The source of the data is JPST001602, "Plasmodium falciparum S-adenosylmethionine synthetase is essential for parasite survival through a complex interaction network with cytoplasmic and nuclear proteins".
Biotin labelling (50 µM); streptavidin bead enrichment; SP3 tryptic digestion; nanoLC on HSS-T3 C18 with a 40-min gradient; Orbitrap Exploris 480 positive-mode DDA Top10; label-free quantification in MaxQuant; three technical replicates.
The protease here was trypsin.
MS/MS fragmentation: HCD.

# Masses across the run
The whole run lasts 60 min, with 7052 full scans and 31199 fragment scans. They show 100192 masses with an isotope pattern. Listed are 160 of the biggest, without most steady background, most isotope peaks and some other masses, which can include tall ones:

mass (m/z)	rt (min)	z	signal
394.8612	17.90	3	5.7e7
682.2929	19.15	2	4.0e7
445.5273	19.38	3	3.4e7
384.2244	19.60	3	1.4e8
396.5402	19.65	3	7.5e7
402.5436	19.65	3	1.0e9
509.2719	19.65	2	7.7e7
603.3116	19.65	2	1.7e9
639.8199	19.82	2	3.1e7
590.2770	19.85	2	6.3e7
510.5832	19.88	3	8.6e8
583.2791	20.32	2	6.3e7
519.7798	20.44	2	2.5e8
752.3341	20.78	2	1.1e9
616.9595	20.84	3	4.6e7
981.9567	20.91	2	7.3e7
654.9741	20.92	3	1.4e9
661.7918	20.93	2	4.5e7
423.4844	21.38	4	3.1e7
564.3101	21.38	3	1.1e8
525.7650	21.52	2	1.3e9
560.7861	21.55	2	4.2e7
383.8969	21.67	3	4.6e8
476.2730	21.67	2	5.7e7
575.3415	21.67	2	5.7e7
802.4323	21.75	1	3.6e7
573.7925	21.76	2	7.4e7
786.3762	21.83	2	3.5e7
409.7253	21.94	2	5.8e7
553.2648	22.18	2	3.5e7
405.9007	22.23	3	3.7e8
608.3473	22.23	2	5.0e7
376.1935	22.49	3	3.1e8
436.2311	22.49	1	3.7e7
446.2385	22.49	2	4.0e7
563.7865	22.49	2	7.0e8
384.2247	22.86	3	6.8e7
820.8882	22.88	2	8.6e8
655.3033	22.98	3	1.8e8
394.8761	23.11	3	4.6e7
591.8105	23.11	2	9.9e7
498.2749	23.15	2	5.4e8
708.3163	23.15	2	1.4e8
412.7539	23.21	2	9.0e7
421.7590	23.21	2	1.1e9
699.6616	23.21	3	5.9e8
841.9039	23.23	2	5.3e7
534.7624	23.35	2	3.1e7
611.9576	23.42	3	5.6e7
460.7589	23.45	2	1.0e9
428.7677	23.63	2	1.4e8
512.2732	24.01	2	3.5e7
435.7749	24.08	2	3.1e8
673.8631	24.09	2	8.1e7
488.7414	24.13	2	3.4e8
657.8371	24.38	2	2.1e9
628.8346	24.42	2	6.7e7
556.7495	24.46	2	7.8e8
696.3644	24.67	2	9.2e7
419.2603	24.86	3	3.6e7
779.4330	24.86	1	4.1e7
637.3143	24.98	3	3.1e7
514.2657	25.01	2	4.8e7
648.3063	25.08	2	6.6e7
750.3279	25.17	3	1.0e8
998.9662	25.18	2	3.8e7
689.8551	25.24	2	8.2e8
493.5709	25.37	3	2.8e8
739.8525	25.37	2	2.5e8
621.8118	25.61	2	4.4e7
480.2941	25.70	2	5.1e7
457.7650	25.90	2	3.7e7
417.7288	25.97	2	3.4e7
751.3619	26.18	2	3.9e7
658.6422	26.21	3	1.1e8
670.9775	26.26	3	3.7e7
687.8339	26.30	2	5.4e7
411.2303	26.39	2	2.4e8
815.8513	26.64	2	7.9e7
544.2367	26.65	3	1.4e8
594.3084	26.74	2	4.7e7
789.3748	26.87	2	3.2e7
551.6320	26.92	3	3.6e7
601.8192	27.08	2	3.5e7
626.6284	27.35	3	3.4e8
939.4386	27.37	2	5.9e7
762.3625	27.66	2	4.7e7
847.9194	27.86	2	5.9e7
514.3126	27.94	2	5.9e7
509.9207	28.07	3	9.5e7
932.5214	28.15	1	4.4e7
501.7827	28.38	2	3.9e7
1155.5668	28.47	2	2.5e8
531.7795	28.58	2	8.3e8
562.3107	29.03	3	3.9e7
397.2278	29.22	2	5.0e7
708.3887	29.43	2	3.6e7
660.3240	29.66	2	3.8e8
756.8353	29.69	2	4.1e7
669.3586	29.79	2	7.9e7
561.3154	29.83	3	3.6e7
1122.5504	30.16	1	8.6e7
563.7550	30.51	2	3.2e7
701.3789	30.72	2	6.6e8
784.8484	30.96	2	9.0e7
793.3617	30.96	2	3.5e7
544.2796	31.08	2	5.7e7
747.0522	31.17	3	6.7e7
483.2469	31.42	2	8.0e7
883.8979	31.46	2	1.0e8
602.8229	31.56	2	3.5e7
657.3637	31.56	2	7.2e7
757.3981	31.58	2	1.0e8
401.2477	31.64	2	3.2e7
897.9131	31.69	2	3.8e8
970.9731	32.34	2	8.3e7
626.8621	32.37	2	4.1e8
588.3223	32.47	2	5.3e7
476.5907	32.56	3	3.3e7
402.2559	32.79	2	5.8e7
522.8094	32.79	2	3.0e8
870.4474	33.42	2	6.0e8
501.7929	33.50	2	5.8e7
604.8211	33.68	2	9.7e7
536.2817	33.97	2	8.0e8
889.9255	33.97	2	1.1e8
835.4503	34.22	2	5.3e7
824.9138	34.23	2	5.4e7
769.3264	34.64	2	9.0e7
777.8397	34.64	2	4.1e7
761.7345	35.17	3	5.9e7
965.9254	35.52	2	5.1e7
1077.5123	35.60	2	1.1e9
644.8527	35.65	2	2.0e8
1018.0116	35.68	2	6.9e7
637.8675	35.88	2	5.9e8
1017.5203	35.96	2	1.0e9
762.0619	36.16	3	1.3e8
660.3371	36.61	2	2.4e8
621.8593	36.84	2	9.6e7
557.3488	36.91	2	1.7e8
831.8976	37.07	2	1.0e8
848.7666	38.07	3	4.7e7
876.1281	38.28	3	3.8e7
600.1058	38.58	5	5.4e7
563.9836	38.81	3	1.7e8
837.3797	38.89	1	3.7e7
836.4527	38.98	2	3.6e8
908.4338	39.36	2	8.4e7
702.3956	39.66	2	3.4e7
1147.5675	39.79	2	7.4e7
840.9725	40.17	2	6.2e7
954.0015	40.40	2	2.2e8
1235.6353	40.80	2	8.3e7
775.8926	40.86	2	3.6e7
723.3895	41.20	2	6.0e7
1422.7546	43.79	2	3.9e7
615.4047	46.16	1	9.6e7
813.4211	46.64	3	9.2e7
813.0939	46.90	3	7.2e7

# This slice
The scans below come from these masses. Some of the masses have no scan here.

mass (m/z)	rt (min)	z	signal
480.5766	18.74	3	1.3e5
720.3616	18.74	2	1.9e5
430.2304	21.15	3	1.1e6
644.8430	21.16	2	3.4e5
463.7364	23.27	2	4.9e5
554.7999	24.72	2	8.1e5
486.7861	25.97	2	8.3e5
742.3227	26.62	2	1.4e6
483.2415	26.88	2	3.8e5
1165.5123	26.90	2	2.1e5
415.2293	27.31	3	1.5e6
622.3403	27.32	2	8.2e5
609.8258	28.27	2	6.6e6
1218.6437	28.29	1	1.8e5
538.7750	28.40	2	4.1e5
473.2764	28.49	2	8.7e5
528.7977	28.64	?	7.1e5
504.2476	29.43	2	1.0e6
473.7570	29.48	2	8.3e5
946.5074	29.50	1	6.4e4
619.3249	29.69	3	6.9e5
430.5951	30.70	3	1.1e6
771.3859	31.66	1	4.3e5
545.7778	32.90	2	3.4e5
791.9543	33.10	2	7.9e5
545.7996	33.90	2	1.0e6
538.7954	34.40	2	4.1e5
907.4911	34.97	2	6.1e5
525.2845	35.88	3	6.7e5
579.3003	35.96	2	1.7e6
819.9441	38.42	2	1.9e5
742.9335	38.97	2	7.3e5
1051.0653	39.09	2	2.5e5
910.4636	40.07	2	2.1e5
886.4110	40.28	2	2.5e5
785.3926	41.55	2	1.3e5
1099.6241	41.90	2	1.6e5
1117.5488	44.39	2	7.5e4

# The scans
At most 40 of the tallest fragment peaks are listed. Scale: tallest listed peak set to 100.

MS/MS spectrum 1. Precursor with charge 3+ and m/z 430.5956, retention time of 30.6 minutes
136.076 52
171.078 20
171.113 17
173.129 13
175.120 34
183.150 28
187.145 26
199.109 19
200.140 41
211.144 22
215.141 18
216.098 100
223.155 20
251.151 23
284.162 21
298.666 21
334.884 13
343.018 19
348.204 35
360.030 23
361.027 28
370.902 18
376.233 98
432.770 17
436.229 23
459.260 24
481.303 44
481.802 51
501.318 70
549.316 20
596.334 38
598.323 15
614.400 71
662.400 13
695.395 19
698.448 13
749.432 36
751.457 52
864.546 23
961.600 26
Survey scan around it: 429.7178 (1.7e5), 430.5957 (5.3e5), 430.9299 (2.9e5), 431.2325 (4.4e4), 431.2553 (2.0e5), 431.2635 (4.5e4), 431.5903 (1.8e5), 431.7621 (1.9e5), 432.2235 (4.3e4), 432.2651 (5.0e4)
First choice: TNIPLHILVNR - 99%
Marked peaks: 175.120 y1, 183.150 int(IP-CO), 211.144 int(IP), 216.098 b2, 223.155 int(LH-CO), 251.151 int(LH), 348.204 int(PLH), 376.233 y6^2+, 432.770 y7^2+, 481.303 y8^2+, 481.802 y8^2+ isotope, 501.318 y4, 614.400 y5, 751.457 y6, 864.546 y7, 961.600 y8

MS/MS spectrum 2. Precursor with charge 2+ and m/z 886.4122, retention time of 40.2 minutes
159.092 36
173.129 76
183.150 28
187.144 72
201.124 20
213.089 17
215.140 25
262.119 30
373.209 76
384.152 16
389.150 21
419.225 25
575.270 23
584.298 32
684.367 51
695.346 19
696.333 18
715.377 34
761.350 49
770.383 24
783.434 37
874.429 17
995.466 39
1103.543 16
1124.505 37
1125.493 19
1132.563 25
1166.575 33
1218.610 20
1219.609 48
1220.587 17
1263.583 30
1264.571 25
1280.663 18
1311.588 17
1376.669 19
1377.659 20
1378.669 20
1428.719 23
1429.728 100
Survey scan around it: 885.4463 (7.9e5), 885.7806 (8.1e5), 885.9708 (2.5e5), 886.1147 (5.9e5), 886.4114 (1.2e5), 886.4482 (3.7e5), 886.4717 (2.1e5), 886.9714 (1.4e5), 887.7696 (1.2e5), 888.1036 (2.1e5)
First choice: SIFNWEWNFEGNTK - 80% / none of these - 20%
Marked peaks: 159.092 imm. W, 173.129 a2, 201.124 b2, 419.225 y4, 695.346 y6, 995.466 y8, 1124.505 y9

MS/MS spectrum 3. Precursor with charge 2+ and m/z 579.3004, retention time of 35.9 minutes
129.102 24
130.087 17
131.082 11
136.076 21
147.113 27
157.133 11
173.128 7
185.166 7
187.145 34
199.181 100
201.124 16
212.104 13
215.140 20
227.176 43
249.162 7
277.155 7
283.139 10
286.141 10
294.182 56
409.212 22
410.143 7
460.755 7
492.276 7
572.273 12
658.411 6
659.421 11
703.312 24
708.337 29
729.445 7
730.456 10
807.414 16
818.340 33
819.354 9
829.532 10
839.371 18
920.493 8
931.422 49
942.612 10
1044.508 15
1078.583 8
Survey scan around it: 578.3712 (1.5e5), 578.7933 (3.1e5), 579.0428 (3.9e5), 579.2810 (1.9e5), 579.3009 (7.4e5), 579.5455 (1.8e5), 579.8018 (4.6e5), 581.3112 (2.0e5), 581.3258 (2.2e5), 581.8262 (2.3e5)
First choice: ILIDMYDFK - 99%
Marked peaks: 129.102 y1-H2O, 130.087 y1-NH3, 136.076 imm. Y, 147.113 y1, 199.181 a2, 227.176 b2, 277.155 y2-NH3, 294.182 y2, 409.212 y3, 572.273 y4, 703.312 y5, 818.340 y6, 931.422 y7, 1044.508 y8

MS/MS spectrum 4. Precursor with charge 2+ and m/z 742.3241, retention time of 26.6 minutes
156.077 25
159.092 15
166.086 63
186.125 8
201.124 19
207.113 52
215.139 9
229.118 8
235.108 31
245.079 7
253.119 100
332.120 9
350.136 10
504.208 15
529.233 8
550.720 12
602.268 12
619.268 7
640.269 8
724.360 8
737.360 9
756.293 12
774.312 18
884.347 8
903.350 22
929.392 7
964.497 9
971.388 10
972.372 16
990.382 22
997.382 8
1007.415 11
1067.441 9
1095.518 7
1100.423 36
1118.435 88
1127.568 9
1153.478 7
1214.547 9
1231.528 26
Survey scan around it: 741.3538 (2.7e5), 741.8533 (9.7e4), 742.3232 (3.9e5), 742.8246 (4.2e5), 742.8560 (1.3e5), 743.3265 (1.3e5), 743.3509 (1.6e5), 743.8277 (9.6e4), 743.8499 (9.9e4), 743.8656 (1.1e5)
First choice: FSDEGTHESQISF - 99%
Marked peaks: 166.086 y1, 201.124 int(IS), 207.113 a2, 235.108 b2, 245.079 int(DE), 253.119 y2, 332.120 b3-H2O, 350.136 b3, 550.720 b10-H2O^2+, 756.293 b7-H2O, 774.312 b7, 903.350 b8, 972.372 b9-H2O, 990.382 b9, 1100.423 b10-H2O, 1118.435 b10, 1231.528 b11

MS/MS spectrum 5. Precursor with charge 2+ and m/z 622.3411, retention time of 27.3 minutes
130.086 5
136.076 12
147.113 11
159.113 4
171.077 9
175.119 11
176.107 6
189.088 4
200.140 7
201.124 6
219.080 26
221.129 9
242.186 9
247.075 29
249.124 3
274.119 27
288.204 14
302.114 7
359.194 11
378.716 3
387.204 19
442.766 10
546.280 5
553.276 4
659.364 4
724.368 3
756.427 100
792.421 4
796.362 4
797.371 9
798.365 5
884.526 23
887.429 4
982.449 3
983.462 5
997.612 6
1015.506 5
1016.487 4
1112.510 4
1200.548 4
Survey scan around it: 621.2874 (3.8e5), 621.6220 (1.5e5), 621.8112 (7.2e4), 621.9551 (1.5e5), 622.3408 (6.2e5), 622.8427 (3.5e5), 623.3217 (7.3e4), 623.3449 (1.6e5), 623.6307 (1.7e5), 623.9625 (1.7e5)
First choice: DMIKPIEEIR - 99%
Marked peaks: 175.119 y1, 219.080 a2, 242.186 int(IK), 247.075 b2, 288.204 y2, 378.716 y6^2+, 442.766 y7^2+, 546.280 y4, 659.364 y5, 756.427 y6, 884.526 y7, 997.612 y8

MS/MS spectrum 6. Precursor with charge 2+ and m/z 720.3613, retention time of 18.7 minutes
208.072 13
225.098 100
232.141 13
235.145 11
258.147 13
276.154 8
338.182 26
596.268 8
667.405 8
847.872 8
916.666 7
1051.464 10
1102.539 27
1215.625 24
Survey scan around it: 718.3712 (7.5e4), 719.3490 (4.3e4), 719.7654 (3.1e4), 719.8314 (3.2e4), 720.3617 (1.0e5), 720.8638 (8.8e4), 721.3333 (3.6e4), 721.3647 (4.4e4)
First choice: SHIEELNNNIEK - 90%
Marked peaks: 225.098 b2, 258.147 y2-H2O, 276.154 y2, 338.182 b3, 596.268 b5, 1102.539 y9, 1215.625 y10

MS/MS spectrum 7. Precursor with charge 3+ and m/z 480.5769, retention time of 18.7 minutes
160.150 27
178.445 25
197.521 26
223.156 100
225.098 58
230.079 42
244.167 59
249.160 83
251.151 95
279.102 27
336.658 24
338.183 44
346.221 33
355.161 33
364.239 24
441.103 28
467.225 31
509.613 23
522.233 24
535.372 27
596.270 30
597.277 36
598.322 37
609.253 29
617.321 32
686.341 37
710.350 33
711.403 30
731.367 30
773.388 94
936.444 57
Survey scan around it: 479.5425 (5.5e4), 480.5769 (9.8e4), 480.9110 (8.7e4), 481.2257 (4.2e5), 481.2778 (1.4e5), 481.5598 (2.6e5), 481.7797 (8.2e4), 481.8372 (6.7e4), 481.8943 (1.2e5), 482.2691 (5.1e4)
Same neutral mass as scan 6, at another charge and at about the same time. Shared peaks include that scan's b2, b3 and b5.
First choice: SHIEELNNNIEK - 99%
Marked peaks: 225.098 b2, 338.183 b3, 467.225 b4, 596.270 b5, 617.321 y5, 731.367 y6

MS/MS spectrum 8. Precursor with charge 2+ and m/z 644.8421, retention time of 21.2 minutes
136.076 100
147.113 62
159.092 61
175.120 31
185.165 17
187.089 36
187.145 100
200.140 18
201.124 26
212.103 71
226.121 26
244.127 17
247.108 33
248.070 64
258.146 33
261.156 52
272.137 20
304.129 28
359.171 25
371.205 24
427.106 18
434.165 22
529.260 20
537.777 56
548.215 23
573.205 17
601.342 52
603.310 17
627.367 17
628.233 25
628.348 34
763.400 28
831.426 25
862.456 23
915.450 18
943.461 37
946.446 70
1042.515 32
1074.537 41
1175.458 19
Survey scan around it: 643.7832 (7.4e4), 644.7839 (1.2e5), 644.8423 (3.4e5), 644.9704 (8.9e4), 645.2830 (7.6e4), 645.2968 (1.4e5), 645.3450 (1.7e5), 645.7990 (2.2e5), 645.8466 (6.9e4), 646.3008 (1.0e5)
First choice: TLKDDIDNINK - 99%
Marked peaks: 147.113 y1, 187.145 a2, 244.127 y2-NH3, 261.156 y2, 529.260 y9-NH3^2+, 537.777 y9^2+, 603.310 y5, 831.426 y7, 915.450 b8, 946.446 y8, 1074.537 y9

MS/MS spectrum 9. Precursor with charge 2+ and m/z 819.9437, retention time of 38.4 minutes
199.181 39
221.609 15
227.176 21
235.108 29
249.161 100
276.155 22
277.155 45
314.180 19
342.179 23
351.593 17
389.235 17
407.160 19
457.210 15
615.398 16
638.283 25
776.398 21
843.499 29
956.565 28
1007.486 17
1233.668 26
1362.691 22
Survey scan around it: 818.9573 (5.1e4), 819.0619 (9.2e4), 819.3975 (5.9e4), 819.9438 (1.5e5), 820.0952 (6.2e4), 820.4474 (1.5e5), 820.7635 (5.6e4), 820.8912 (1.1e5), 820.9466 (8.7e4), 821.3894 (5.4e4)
First choice: YLENYINNLILEK - 99%
Marked peaks: 249.161 a2, 276.155 y2, 277.155 b2, 389.235 y3, 615.398 y5, 843.499 y7, 956.565 y8, 1233.668 y10, 1362.691 y11

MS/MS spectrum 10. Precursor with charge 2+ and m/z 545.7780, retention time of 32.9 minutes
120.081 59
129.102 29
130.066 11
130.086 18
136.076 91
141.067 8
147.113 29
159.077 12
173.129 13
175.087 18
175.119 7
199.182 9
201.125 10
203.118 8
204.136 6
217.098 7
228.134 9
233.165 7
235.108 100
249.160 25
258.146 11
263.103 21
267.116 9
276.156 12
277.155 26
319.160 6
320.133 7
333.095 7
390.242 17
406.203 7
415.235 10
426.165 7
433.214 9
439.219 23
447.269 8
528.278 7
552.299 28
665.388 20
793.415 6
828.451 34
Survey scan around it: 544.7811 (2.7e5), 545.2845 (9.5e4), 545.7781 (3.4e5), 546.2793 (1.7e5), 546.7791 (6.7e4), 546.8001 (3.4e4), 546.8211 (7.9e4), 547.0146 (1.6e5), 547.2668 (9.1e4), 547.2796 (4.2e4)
First choice: DFYILYEK - 99%
Marked peaks: 120.081 imm. F, 129.102 y1-H2O, 130.086 y1-NH3, 136.076 imm. Y, 147.113 y1, 235.108 a2, 249.160 int(YI-CO), 258.146 y2-H2O, 263.103 b2, 276.156 y2, 277.155 int(YI), 390.242 int(YIL), 426.165 b3, 439.219 y3, 552.299 y4, 665.388 y5, 828.451 y6

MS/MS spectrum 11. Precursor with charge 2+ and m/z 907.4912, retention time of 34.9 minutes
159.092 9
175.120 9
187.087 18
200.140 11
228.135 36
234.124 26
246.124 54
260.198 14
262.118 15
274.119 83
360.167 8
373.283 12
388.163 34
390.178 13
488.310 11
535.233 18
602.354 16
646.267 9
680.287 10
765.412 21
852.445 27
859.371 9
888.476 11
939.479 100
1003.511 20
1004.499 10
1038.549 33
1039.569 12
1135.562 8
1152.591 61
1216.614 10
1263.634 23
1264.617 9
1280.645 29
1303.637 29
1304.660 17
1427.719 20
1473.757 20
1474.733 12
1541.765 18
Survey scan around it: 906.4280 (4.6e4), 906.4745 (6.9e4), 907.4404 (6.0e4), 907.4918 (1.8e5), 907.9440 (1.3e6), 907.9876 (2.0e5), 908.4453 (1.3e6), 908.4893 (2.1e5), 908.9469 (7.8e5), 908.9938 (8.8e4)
First choice: INIGLSNVDQTEELIR - 90%
Marked peaks: 175.120 y1, 200.140 a2, 228.135 b2, 888.476 y7, 1003.511 y8, 1216.614 y10, 1303.637 y11, 1473.757 y13

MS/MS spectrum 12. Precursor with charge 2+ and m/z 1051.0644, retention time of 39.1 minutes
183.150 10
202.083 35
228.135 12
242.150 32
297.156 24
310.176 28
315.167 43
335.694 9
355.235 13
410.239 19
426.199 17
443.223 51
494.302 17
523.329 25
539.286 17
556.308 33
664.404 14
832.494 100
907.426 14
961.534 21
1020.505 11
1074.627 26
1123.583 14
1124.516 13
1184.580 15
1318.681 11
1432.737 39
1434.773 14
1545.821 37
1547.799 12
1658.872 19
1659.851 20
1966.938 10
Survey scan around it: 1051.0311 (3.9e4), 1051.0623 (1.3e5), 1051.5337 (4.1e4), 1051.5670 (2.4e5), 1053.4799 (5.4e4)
First choice: NSLQIIDNELEPAGLAIYK - 99%
Marked peaks: 202.083 b2, 242.150 int(LQ), 297.156 b3-H2O, 310.176 y2, 315.167 b3, 355.235 int(LQI), 410.239 int(PAGLA), 426.199 b4-NH3, 443.223 b4, 494.302 y4, 539.286 b5-NH3, 556.308 b5, 664.404 y6, 832.494 y8, 961.534 y9, 1074.627 y10, 1432.737 y13, 1545.821 y14

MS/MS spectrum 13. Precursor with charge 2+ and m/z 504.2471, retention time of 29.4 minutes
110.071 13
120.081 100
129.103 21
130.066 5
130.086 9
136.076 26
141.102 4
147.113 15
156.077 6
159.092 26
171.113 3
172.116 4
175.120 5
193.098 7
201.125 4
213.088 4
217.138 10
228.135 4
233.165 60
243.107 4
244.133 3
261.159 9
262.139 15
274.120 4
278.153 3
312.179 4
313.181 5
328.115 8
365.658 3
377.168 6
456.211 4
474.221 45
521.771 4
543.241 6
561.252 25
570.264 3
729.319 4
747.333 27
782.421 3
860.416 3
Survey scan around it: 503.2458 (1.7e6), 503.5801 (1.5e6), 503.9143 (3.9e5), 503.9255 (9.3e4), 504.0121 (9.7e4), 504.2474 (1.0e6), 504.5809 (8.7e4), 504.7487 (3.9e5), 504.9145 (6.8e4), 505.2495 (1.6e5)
First choice: FLWSPDDK - 99%
Marked peaks: 120.081 imm. F, 129.103 y1-H2O, 130.086 y1-NH3, 147.113 y1, 159.092 imm. W, 213.088 int(PD), 233.165 a2, 244.133 y2-H2O, 261.159 b2, 262.139 y2, 274.120 int(WS), 328.115 int(PDD), 365.658 y6-NH3^2+, 377.168 y3, 456.211 y4-H2O, 474.221 y4, 543.241 y5-H2O, 561.252 y5, 729.319 y6-H2O, 747.333 y6, 860.416 y7

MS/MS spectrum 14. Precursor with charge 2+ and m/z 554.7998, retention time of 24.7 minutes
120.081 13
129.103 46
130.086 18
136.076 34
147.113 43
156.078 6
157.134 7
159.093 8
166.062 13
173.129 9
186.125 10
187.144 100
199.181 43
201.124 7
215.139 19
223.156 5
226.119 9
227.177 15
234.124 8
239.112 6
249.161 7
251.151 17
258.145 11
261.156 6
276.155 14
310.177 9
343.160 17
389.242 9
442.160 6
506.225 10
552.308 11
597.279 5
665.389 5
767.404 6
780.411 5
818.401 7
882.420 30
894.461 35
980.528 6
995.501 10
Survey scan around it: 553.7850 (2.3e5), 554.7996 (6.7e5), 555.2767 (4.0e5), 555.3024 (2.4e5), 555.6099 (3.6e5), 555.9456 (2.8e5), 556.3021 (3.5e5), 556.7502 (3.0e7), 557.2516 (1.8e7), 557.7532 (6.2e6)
First choice: TINDIYIEK - 99%
Marked peaks: 129.103 y1-H2O, 130.086 y1-NH3, 136.076 imm. Y, 147.113 y1, 187.144 a2, 215.139 b2, 258.145 y2-H2O, 276.155 y2, 343.160 int(IND), 389.242 y3, 506.225 int(NDIY), 552.308 y4, 665.389 y5, 780.411 y6, 894.461 y7

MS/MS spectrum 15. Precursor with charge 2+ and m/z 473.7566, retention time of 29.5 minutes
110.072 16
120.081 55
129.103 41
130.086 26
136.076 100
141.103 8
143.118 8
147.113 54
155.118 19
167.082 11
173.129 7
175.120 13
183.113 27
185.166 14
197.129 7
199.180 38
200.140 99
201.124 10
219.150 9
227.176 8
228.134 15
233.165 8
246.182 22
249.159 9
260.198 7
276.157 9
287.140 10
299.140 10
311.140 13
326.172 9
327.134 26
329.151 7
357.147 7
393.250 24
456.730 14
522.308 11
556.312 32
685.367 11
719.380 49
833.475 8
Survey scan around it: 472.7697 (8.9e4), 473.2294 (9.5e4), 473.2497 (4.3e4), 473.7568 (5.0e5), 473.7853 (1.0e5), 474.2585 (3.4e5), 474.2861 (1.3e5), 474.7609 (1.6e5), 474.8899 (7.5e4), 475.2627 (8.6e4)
First choice: NLYYFVK - 99%
Marked peaks: 120.081 imm. F, 129.103 y1-H2O, 130.086 y1-NH3, 136.076 imm. Y, 147.113 y1, 200.140 a2, 228.134 b2, 246.182 y2, 299.140 int(YY-CO), 311.140 int(YF), 327.134 int(YY), 393.250 y3, 556.312 y4, 719.380 y5

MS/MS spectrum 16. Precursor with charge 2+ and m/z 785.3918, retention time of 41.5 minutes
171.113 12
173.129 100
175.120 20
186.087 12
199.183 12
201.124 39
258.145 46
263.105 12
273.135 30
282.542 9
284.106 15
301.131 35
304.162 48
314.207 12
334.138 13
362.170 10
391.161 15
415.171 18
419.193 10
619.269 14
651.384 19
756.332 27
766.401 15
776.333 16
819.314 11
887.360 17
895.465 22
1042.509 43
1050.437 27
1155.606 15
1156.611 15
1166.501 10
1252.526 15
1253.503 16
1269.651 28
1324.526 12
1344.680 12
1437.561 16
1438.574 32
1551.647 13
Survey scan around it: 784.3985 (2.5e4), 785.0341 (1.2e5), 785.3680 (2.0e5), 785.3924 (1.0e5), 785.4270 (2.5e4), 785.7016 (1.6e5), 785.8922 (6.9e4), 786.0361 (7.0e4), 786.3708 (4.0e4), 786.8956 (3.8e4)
First choice: NWNIFEDSLLYR - 99%
Marked peaks: 175.120 y1, 273.135 a2, 284.106 b2-NH3, 301.131 b2, 314.207 int(SLL), 415.171 b3, 651.384 y5, 766.401 y6, 895.465 y7, 1042.509 y8, 1155.606 y9, 1156.611 y9 isotope, 1269.651 y10
Probably co-isolated: SLGAFDVLLNASDYMHAEDER (3+, m/z 785.03): 201.124 b2, 258.145 b3, 304.162 y2, 419.193 y3, 619.269 y5, 756.332 y6, 1050.437 y8

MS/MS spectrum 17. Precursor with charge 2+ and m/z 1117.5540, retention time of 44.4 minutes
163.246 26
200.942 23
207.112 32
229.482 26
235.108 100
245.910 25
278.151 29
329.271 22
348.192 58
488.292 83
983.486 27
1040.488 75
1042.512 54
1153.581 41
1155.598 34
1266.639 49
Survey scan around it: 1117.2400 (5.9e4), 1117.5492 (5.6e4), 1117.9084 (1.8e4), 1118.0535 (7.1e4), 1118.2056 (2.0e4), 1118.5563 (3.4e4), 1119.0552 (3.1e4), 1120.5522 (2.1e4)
First choice: SFLYNDDILLGSC[+57.0215]TFPIMK - 90%
Marked peaks: 207.112 a2, 235.108 b2, 278.151 y2, 348.192 b3, 488.292 y4, 983.486 y8, 1040.488 y9, 1153.581 y10, 1266.639 y11

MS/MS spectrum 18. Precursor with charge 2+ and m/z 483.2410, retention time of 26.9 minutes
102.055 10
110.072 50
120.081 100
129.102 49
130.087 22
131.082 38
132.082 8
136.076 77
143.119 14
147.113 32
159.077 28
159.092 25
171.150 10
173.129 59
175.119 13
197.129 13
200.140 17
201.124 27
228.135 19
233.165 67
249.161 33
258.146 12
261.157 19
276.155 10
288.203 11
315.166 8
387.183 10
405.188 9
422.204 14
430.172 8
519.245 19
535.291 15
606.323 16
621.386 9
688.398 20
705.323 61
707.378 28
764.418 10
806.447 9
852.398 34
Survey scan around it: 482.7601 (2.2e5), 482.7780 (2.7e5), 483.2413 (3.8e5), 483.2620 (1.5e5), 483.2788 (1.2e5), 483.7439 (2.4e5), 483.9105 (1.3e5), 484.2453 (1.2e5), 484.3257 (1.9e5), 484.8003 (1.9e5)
First choice: LFWNEEK - 90%
Marked peaks: 102.055 imm. E, 120.081 imm. F, 129.102 y1-H2O, 130.087 y1-NH3, 147.113 y1, 159.092 imm. W, 233.165 a2, 258.146 y2-H2O, 261.157 b2, 276.155 y2, 387.183 y3-H2O, 430.172 int(WNE), 519.245 y4, 705.323 y5, 852.398 y6

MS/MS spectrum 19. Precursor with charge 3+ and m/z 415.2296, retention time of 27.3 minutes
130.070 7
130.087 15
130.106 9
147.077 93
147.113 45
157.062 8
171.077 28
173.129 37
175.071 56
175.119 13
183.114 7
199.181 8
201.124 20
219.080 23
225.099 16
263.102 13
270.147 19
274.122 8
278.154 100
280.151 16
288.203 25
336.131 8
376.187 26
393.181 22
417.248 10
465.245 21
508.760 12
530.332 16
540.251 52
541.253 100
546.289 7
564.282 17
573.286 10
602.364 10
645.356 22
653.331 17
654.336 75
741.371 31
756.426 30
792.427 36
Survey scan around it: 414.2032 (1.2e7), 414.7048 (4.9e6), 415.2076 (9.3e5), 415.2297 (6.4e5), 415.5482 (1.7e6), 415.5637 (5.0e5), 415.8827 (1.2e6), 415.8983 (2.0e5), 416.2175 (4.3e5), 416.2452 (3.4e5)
Same neutral mass as scan 5, in a different charge state and at about the same time. Recurring here: that scan's y1, y2, y4 and y6.
First choice: DMIKPIEEIR - 90%
Marked peaks: 175.119 y1, 219.080 a2, 288.203 y2, 417.248 y3, 546.289 y4, 756.426 y6

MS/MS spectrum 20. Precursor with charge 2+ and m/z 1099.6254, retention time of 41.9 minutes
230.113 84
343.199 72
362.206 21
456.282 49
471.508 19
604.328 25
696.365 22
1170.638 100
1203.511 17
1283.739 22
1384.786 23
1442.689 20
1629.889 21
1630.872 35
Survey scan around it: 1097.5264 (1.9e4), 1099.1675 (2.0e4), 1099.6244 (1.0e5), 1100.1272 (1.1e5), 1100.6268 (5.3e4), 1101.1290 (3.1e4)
First choice: TQIILSSATLPQEVLEITNK - 90%
Marked peaks: 230.113 b2, 343.199 b3, 362.206 y3, 456.282 b4, 604.328 y5, 1170.638 y10, 1283.739 y11, 1384.786 y12, 1629.889 y15

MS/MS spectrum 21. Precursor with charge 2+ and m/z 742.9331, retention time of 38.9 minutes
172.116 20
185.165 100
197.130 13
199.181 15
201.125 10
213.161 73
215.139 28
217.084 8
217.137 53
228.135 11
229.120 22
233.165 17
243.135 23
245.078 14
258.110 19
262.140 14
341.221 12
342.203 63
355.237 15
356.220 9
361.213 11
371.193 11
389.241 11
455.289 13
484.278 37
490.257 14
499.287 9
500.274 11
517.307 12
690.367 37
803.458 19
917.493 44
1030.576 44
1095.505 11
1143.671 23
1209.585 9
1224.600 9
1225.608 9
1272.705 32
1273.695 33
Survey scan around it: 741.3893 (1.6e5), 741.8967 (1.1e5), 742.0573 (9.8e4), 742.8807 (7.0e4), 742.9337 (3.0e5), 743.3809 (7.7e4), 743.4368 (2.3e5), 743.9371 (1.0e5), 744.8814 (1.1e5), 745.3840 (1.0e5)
First choice: IVEIINLSLEVDK - 99%
Marked peaks: 185.165 a2, 201.125 int(LS), 213.161 b2, 215.139 int(EI-CO), 228.135 int(IN), 229.120 int(VE), 243.135 int(EI), 262.140 y2, 341.221 int(IIN), 342.203 b3, 356.220 int(EII), 361.213 y3, 455.289 b4, 490.257 y4, 690.367 y6, 803.458 y7, 917.493 y8, 1030.576 y9, 1143.671 y10, 1272.705 y11

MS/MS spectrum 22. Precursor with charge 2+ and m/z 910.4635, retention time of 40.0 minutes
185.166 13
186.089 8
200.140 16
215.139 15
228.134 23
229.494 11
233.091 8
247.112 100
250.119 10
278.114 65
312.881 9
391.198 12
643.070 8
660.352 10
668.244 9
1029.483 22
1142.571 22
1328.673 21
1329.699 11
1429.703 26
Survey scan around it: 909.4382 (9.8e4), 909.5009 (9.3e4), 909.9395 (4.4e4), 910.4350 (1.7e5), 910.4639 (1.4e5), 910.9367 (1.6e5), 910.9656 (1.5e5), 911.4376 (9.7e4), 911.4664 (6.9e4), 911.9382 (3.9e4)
First choice: YNITSVIFNDYTEIK - 90%
Marked peaks: 200.140 int(NI-CO), 215.139 int(IT), 228.134 int(NI), 250.119 a2, 278.114 b2, 391.198 b3, 1029.483 y8, 1142.571 y9, 1328.673 y11, 1429.703 y12

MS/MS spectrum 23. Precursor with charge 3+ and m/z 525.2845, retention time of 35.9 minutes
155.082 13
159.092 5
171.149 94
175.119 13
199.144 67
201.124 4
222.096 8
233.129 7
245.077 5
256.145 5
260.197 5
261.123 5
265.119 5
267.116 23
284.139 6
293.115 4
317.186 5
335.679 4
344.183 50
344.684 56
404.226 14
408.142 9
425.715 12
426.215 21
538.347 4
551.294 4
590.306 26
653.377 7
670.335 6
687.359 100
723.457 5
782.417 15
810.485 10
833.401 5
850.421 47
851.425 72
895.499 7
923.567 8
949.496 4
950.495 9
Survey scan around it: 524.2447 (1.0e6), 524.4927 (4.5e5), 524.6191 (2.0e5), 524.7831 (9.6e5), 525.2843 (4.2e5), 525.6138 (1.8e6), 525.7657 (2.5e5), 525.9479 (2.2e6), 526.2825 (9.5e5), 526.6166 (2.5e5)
First choice: unidentified

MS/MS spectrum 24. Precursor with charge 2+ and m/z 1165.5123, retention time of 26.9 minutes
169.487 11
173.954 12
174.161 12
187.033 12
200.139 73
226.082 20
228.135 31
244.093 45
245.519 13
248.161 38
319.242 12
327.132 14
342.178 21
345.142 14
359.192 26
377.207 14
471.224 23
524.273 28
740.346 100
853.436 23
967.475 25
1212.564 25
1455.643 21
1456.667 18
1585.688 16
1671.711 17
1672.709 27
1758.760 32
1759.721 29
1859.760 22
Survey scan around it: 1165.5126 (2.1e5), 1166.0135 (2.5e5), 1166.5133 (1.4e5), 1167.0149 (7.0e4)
First choice: NINETSSENENMNISEFETK - 99%
Marked peaks: 200.139 a2, 226.082 int(NE-H2O), 228.135 b2, 244.093 int(NE), 248.161 y2, 327.132 int(NET-H2O), 342.178 b3, 345.142 int(NET), 359.192 y3-H2O, 377.207 y3, 471.224 b4, 524.273 y4, 740.346 y6, 853.436 y7, 967.475 y8, 1212.564 y10, 1455.643 y12, 1671.711 y14, 1672.709 y14 isotope, 1758.760 y15

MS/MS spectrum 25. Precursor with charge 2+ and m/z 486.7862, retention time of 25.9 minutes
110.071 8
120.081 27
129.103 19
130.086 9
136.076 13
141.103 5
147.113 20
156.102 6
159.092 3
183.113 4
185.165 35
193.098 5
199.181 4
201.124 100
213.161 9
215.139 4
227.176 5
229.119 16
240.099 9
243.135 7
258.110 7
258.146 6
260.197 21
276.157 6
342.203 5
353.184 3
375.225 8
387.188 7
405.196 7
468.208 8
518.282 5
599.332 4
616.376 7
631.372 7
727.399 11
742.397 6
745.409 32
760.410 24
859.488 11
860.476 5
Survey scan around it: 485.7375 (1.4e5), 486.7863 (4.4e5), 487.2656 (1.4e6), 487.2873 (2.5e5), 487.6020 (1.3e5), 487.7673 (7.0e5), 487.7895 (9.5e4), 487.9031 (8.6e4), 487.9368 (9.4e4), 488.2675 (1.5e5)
First choice: IVELIEEK - 98%
Marked peaks: 129.103 y1-H2O, 130.086 y1-NH3, 147.113 y1, 185.165 a2, 213.161 b2, 258.146 y2-H2O, 276.157 y2, 342.203 b3, 387.188 y3-H2O, 405.196 y3, 518.282 y4, 631.372 y5, 742.397 y6-H2O, 760.410 y6, 859.488 y7

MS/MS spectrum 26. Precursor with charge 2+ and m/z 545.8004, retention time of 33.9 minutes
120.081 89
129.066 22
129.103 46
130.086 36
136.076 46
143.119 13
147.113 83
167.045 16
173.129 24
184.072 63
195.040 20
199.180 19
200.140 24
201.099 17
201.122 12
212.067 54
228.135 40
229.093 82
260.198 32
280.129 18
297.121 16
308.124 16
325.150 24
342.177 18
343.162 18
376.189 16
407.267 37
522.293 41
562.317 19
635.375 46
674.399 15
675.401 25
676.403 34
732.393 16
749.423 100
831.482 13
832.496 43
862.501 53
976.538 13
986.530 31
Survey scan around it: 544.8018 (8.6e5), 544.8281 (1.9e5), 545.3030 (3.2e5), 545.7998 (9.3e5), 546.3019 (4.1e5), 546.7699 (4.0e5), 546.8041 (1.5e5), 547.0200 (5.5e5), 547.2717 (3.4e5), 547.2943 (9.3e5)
First choice: NNLNLDFLK - 99%
Marked peaks: 120.081 imm. F, 129.103 y1-H2O, 130.086 y1-NH3, 147.113 y1, 200.140 int(NL-CO), 201.099 a2, 212.067 b2-NH3, 228.135 int(NL), 229.093 b2, 260.198 y2, 325.150 b3-NH3, 342.177 b3, 343.162 int(NLD), 376.189 int(LDF), 407.267 y3, 522.293 y4, 635.375 y5, 732.393 y6-NH3, 749.423 y6, 862.501 y7, 976.538 y8

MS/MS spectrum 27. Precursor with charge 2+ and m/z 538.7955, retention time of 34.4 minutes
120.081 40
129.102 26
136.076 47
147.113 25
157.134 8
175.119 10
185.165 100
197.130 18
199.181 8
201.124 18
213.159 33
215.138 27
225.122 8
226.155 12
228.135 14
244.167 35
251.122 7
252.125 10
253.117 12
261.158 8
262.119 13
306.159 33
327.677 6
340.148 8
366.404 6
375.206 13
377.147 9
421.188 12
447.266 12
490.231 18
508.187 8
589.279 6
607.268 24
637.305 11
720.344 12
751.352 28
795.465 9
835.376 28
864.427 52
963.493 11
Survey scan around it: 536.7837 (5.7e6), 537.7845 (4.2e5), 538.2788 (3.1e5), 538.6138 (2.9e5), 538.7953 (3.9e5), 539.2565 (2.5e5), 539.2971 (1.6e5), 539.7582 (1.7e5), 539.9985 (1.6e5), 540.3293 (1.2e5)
First choice: LVINFDMPK - 99%
Marked peaks: 120.081 imm. F, 129.102 y1-H2O, 147.113 y1, 185.165 a2, 213.159 b2, 226.155 y2-H2O, 228.135 int(IN), 244.167 y2, 262.119 int(NF), 375.206 y3, 377.147 int(NFD), 490.231 y4, 508.187 int(NFDM), 637.305 y5, 751.352 y6, 864.427 y7, 963.493 y8

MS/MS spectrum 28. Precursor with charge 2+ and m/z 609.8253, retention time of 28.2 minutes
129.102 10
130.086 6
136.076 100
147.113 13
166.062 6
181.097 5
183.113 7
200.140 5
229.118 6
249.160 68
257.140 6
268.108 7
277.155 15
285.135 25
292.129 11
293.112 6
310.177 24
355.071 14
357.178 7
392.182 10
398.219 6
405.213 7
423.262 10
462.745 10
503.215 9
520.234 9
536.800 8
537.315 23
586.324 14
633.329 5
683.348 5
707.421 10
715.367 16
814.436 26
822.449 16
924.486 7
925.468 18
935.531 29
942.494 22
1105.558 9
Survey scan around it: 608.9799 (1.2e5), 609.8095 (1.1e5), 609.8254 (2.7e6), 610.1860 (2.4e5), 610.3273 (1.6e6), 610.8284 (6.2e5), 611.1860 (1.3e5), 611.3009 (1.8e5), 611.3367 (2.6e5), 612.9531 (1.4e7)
First choice: LYQVEYIYK - 99%
Marked peaks: 129.102 y1-H2O, 130.086 y1-NH3, 136.076 imm. Y, 147.113 y1, 229.118 int(VE), 249.160 a2, 277.155 b2, 292.129 int(YQ), 293.112 int(EY), 310.177 y2, 357.178 int(QVE), 392.182 int(VEY), 405.213 b3, 423.262 y3, 462.745 y7-H2O^2+, 586.324 y4, 633.329 b5, 715.367 y5, 814.436 y6, 924.486 y7-H2O, 925.468 y7-NH3, 942.494 y7, 1105.558 y8

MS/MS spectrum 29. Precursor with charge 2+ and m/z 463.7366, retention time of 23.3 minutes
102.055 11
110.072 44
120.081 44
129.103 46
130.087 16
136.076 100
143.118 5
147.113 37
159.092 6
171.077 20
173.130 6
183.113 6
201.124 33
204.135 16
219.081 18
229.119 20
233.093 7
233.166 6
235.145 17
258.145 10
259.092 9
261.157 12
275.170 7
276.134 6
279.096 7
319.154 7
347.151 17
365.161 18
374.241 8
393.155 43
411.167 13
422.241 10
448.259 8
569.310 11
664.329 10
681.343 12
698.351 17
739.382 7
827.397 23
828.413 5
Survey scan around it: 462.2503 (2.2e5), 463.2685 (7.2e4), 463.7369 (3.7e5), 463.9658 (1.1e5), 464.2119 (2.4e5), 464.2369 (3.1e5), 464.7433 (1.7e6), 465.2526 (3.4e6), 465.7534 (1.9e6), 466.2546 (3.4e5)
First choice: VEEFFQK - 99%
Marked peaks: 102.055 imm. E, 120.081 imm. F, 129.103 y1-H2O, 130.087 y1-NH3, 147.113 y1, 201.124 a2, 229.119 b2, 258.145 y2-NH3, 275.170 y2, 422.241 y3, 569.310 y4, 698.351 y5, 827.397 y6

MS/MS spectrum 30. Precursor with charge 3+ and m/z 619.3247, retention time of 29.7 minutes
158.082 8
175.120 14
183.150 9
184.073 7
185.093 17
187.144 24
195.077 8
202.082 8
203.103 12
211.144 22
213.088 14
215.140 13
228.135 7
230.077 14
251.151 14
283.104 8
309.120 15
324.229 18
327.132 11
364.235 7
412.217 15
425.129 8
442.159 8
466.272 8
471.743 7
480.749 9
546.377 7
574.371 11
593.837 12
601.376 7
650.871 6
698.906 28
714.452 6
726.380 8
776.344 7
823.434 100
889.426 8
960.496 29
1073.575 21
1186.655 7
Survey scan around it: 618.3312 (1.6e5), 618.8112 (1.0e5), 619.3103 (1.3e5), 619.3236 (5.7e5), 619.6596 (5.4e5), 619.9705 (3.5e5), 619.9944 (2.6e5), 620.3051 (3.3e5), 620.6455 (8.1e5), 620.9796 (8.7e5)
First choice: ETNDPLILHPSTSYIR - 90%
Marked peaks: 175.120 y1, 183.150 int(PL-CO), 185.093 int(PS), 202.082 int(ND-CO), 203.103 a2, 211.144 int(PL), 213.088 b2-H2O, 230.077 int(ND), 251.151 int(LH), 324.229 int(PLI), 327.132 b3-H2O, 364.235 int(ILH), 412.217 y7^2+, 442.159 b4-H2O, 471.743 y8-H2O^2+, 480.749 y8^2+, 574.371 int(PLILH), 593.837 y10^2+, 698.906 y12^2+, 726.380 y6, 823.434 y7, 960.496 y8, 1073.575 y9, 1186.655 y10

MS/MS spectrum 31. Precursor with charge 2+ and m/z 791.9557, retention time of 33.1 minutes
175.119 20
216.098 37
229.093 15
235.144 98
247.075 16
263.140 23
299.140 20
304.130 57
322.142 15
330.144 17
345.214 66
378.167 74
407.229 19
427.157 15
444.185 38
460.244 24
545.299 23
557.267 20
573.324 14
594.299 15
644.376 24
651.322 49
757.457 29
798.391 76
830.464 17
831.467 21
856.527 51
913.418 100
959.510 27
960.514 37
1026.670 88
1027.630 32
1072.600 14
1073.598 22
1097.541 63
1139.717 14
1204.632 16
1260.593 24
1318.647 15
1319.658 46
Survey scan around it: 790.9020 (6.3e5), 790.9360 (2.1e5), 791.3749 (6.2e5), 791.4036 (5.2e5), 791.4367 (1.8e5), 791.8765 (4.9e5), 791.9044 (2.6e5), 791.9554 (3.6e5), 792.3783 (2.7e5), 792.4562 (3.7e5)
First choice: NTNNIGIVLVNNGLK - 99%
Marked peaks: 216.098 b2, 330.144 b3, 427.157 b4-NH3, 444.185 b4, 545.299 y5, 557.267 b5, 644.376 y6, 757.457 y7, 856.527 y8, 1139.717 y11
Probably co-isolated: GTYYAIDFGGTNFR (2+, m/z 791.37): 175.119 y1, 322.142 b3, 594.299 y5, 651.322 y6, 798.391 y7, 913.418 y8, 1097.541 y10

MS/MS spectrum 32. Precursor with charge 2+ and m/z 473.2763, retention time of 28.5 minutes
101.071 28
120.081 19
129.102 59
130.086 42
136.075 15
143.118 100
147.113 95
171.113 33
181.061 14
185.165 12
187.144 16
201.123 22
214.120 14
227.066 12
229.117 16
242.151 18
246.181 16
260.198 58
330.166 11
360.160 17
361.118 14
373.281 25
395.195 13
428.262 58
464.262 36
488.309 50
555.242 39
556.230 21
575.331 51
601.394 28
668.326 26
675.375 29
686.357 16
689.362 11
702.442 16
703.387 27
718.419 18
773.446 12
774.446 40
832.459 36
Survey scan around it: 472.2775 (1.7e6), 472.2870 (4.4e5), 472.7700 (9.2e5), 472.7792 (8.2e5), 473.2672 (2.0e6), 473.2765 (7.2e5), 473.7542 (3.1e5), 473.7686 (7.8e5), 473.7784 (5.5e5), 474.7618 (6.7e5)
First choice: INDMLIVK - 85% / none of these - 15%
Marked peaks: 129.102 y1-H2O, 130.086 y1-NH3, 147.113 y1, 246.181 y2, 360.160 int(DML), 361.118 int(NDM), 464.262 p-H2O^2+, 718.419 y6, 832.459 y7

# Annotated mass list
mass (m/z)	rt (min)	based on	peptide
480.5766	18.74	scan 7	SHIEELNNNIEK
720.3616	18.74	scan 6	SHIEELNNNIEK
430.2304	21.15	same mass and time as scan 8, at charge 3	TLKDDIDNINK
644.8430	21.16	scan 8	TLKDDIDNINK
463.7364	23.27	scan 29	VEEFFQK
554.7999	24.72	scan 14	TINDIYIEK
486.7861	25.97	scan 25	IVELIEEK
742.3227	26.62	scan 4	FSDEGTHESQISF
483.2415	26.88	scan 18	LFWNEEK
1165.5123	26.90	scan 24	NINETSSENENMNISEFETK
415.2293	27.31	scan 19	DMIKPIEEIR
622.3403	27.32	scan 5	DMIKPIEEIR
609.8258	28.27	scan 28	LYQVEYIYK
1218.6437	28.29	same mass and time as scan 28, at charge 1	LYQVEYIYK
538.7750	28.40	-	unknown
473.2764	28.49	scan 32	INDMLIVK
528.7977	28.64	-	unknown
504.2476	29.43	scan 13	FLWSPDDK
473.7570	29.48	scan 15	NLYYFVK
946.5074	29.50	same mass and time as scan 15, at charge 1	NLYYFVK
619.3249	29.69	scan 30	ETNDPLILHPSTSYIR
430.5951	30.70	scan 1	TNIPLHILVNR
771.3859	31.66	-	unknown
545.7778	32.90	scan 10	DFYILYEK
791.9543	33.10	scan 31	NTNNIGIVLVNNGLK
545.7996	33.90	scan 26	NNLNLDFLK
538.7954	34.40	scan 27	LVINFDMPK
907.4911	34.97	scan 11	INIGLSNVDQTEELIR
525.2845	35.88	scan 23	unknown
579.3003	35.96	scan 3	ILIDMYDFK
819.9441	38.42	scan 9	YLENYINNLILEK
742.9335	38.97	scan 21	IVEIINLSLEVDK
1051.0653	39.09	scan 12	NSLQIIDNELEPAGLAIYK
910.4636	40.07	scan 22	YNITSVIFNDYTEIK
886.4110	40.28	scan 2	SIFNWEWNFEGNTK (uncertain)
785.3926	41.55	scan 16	NWNIFEDSLLYR
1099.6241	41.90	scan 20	TQIILSSATLPQEVLEITNK
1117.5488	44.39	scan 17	SFLYNDDILLGSC[+57.0215]TFPIMK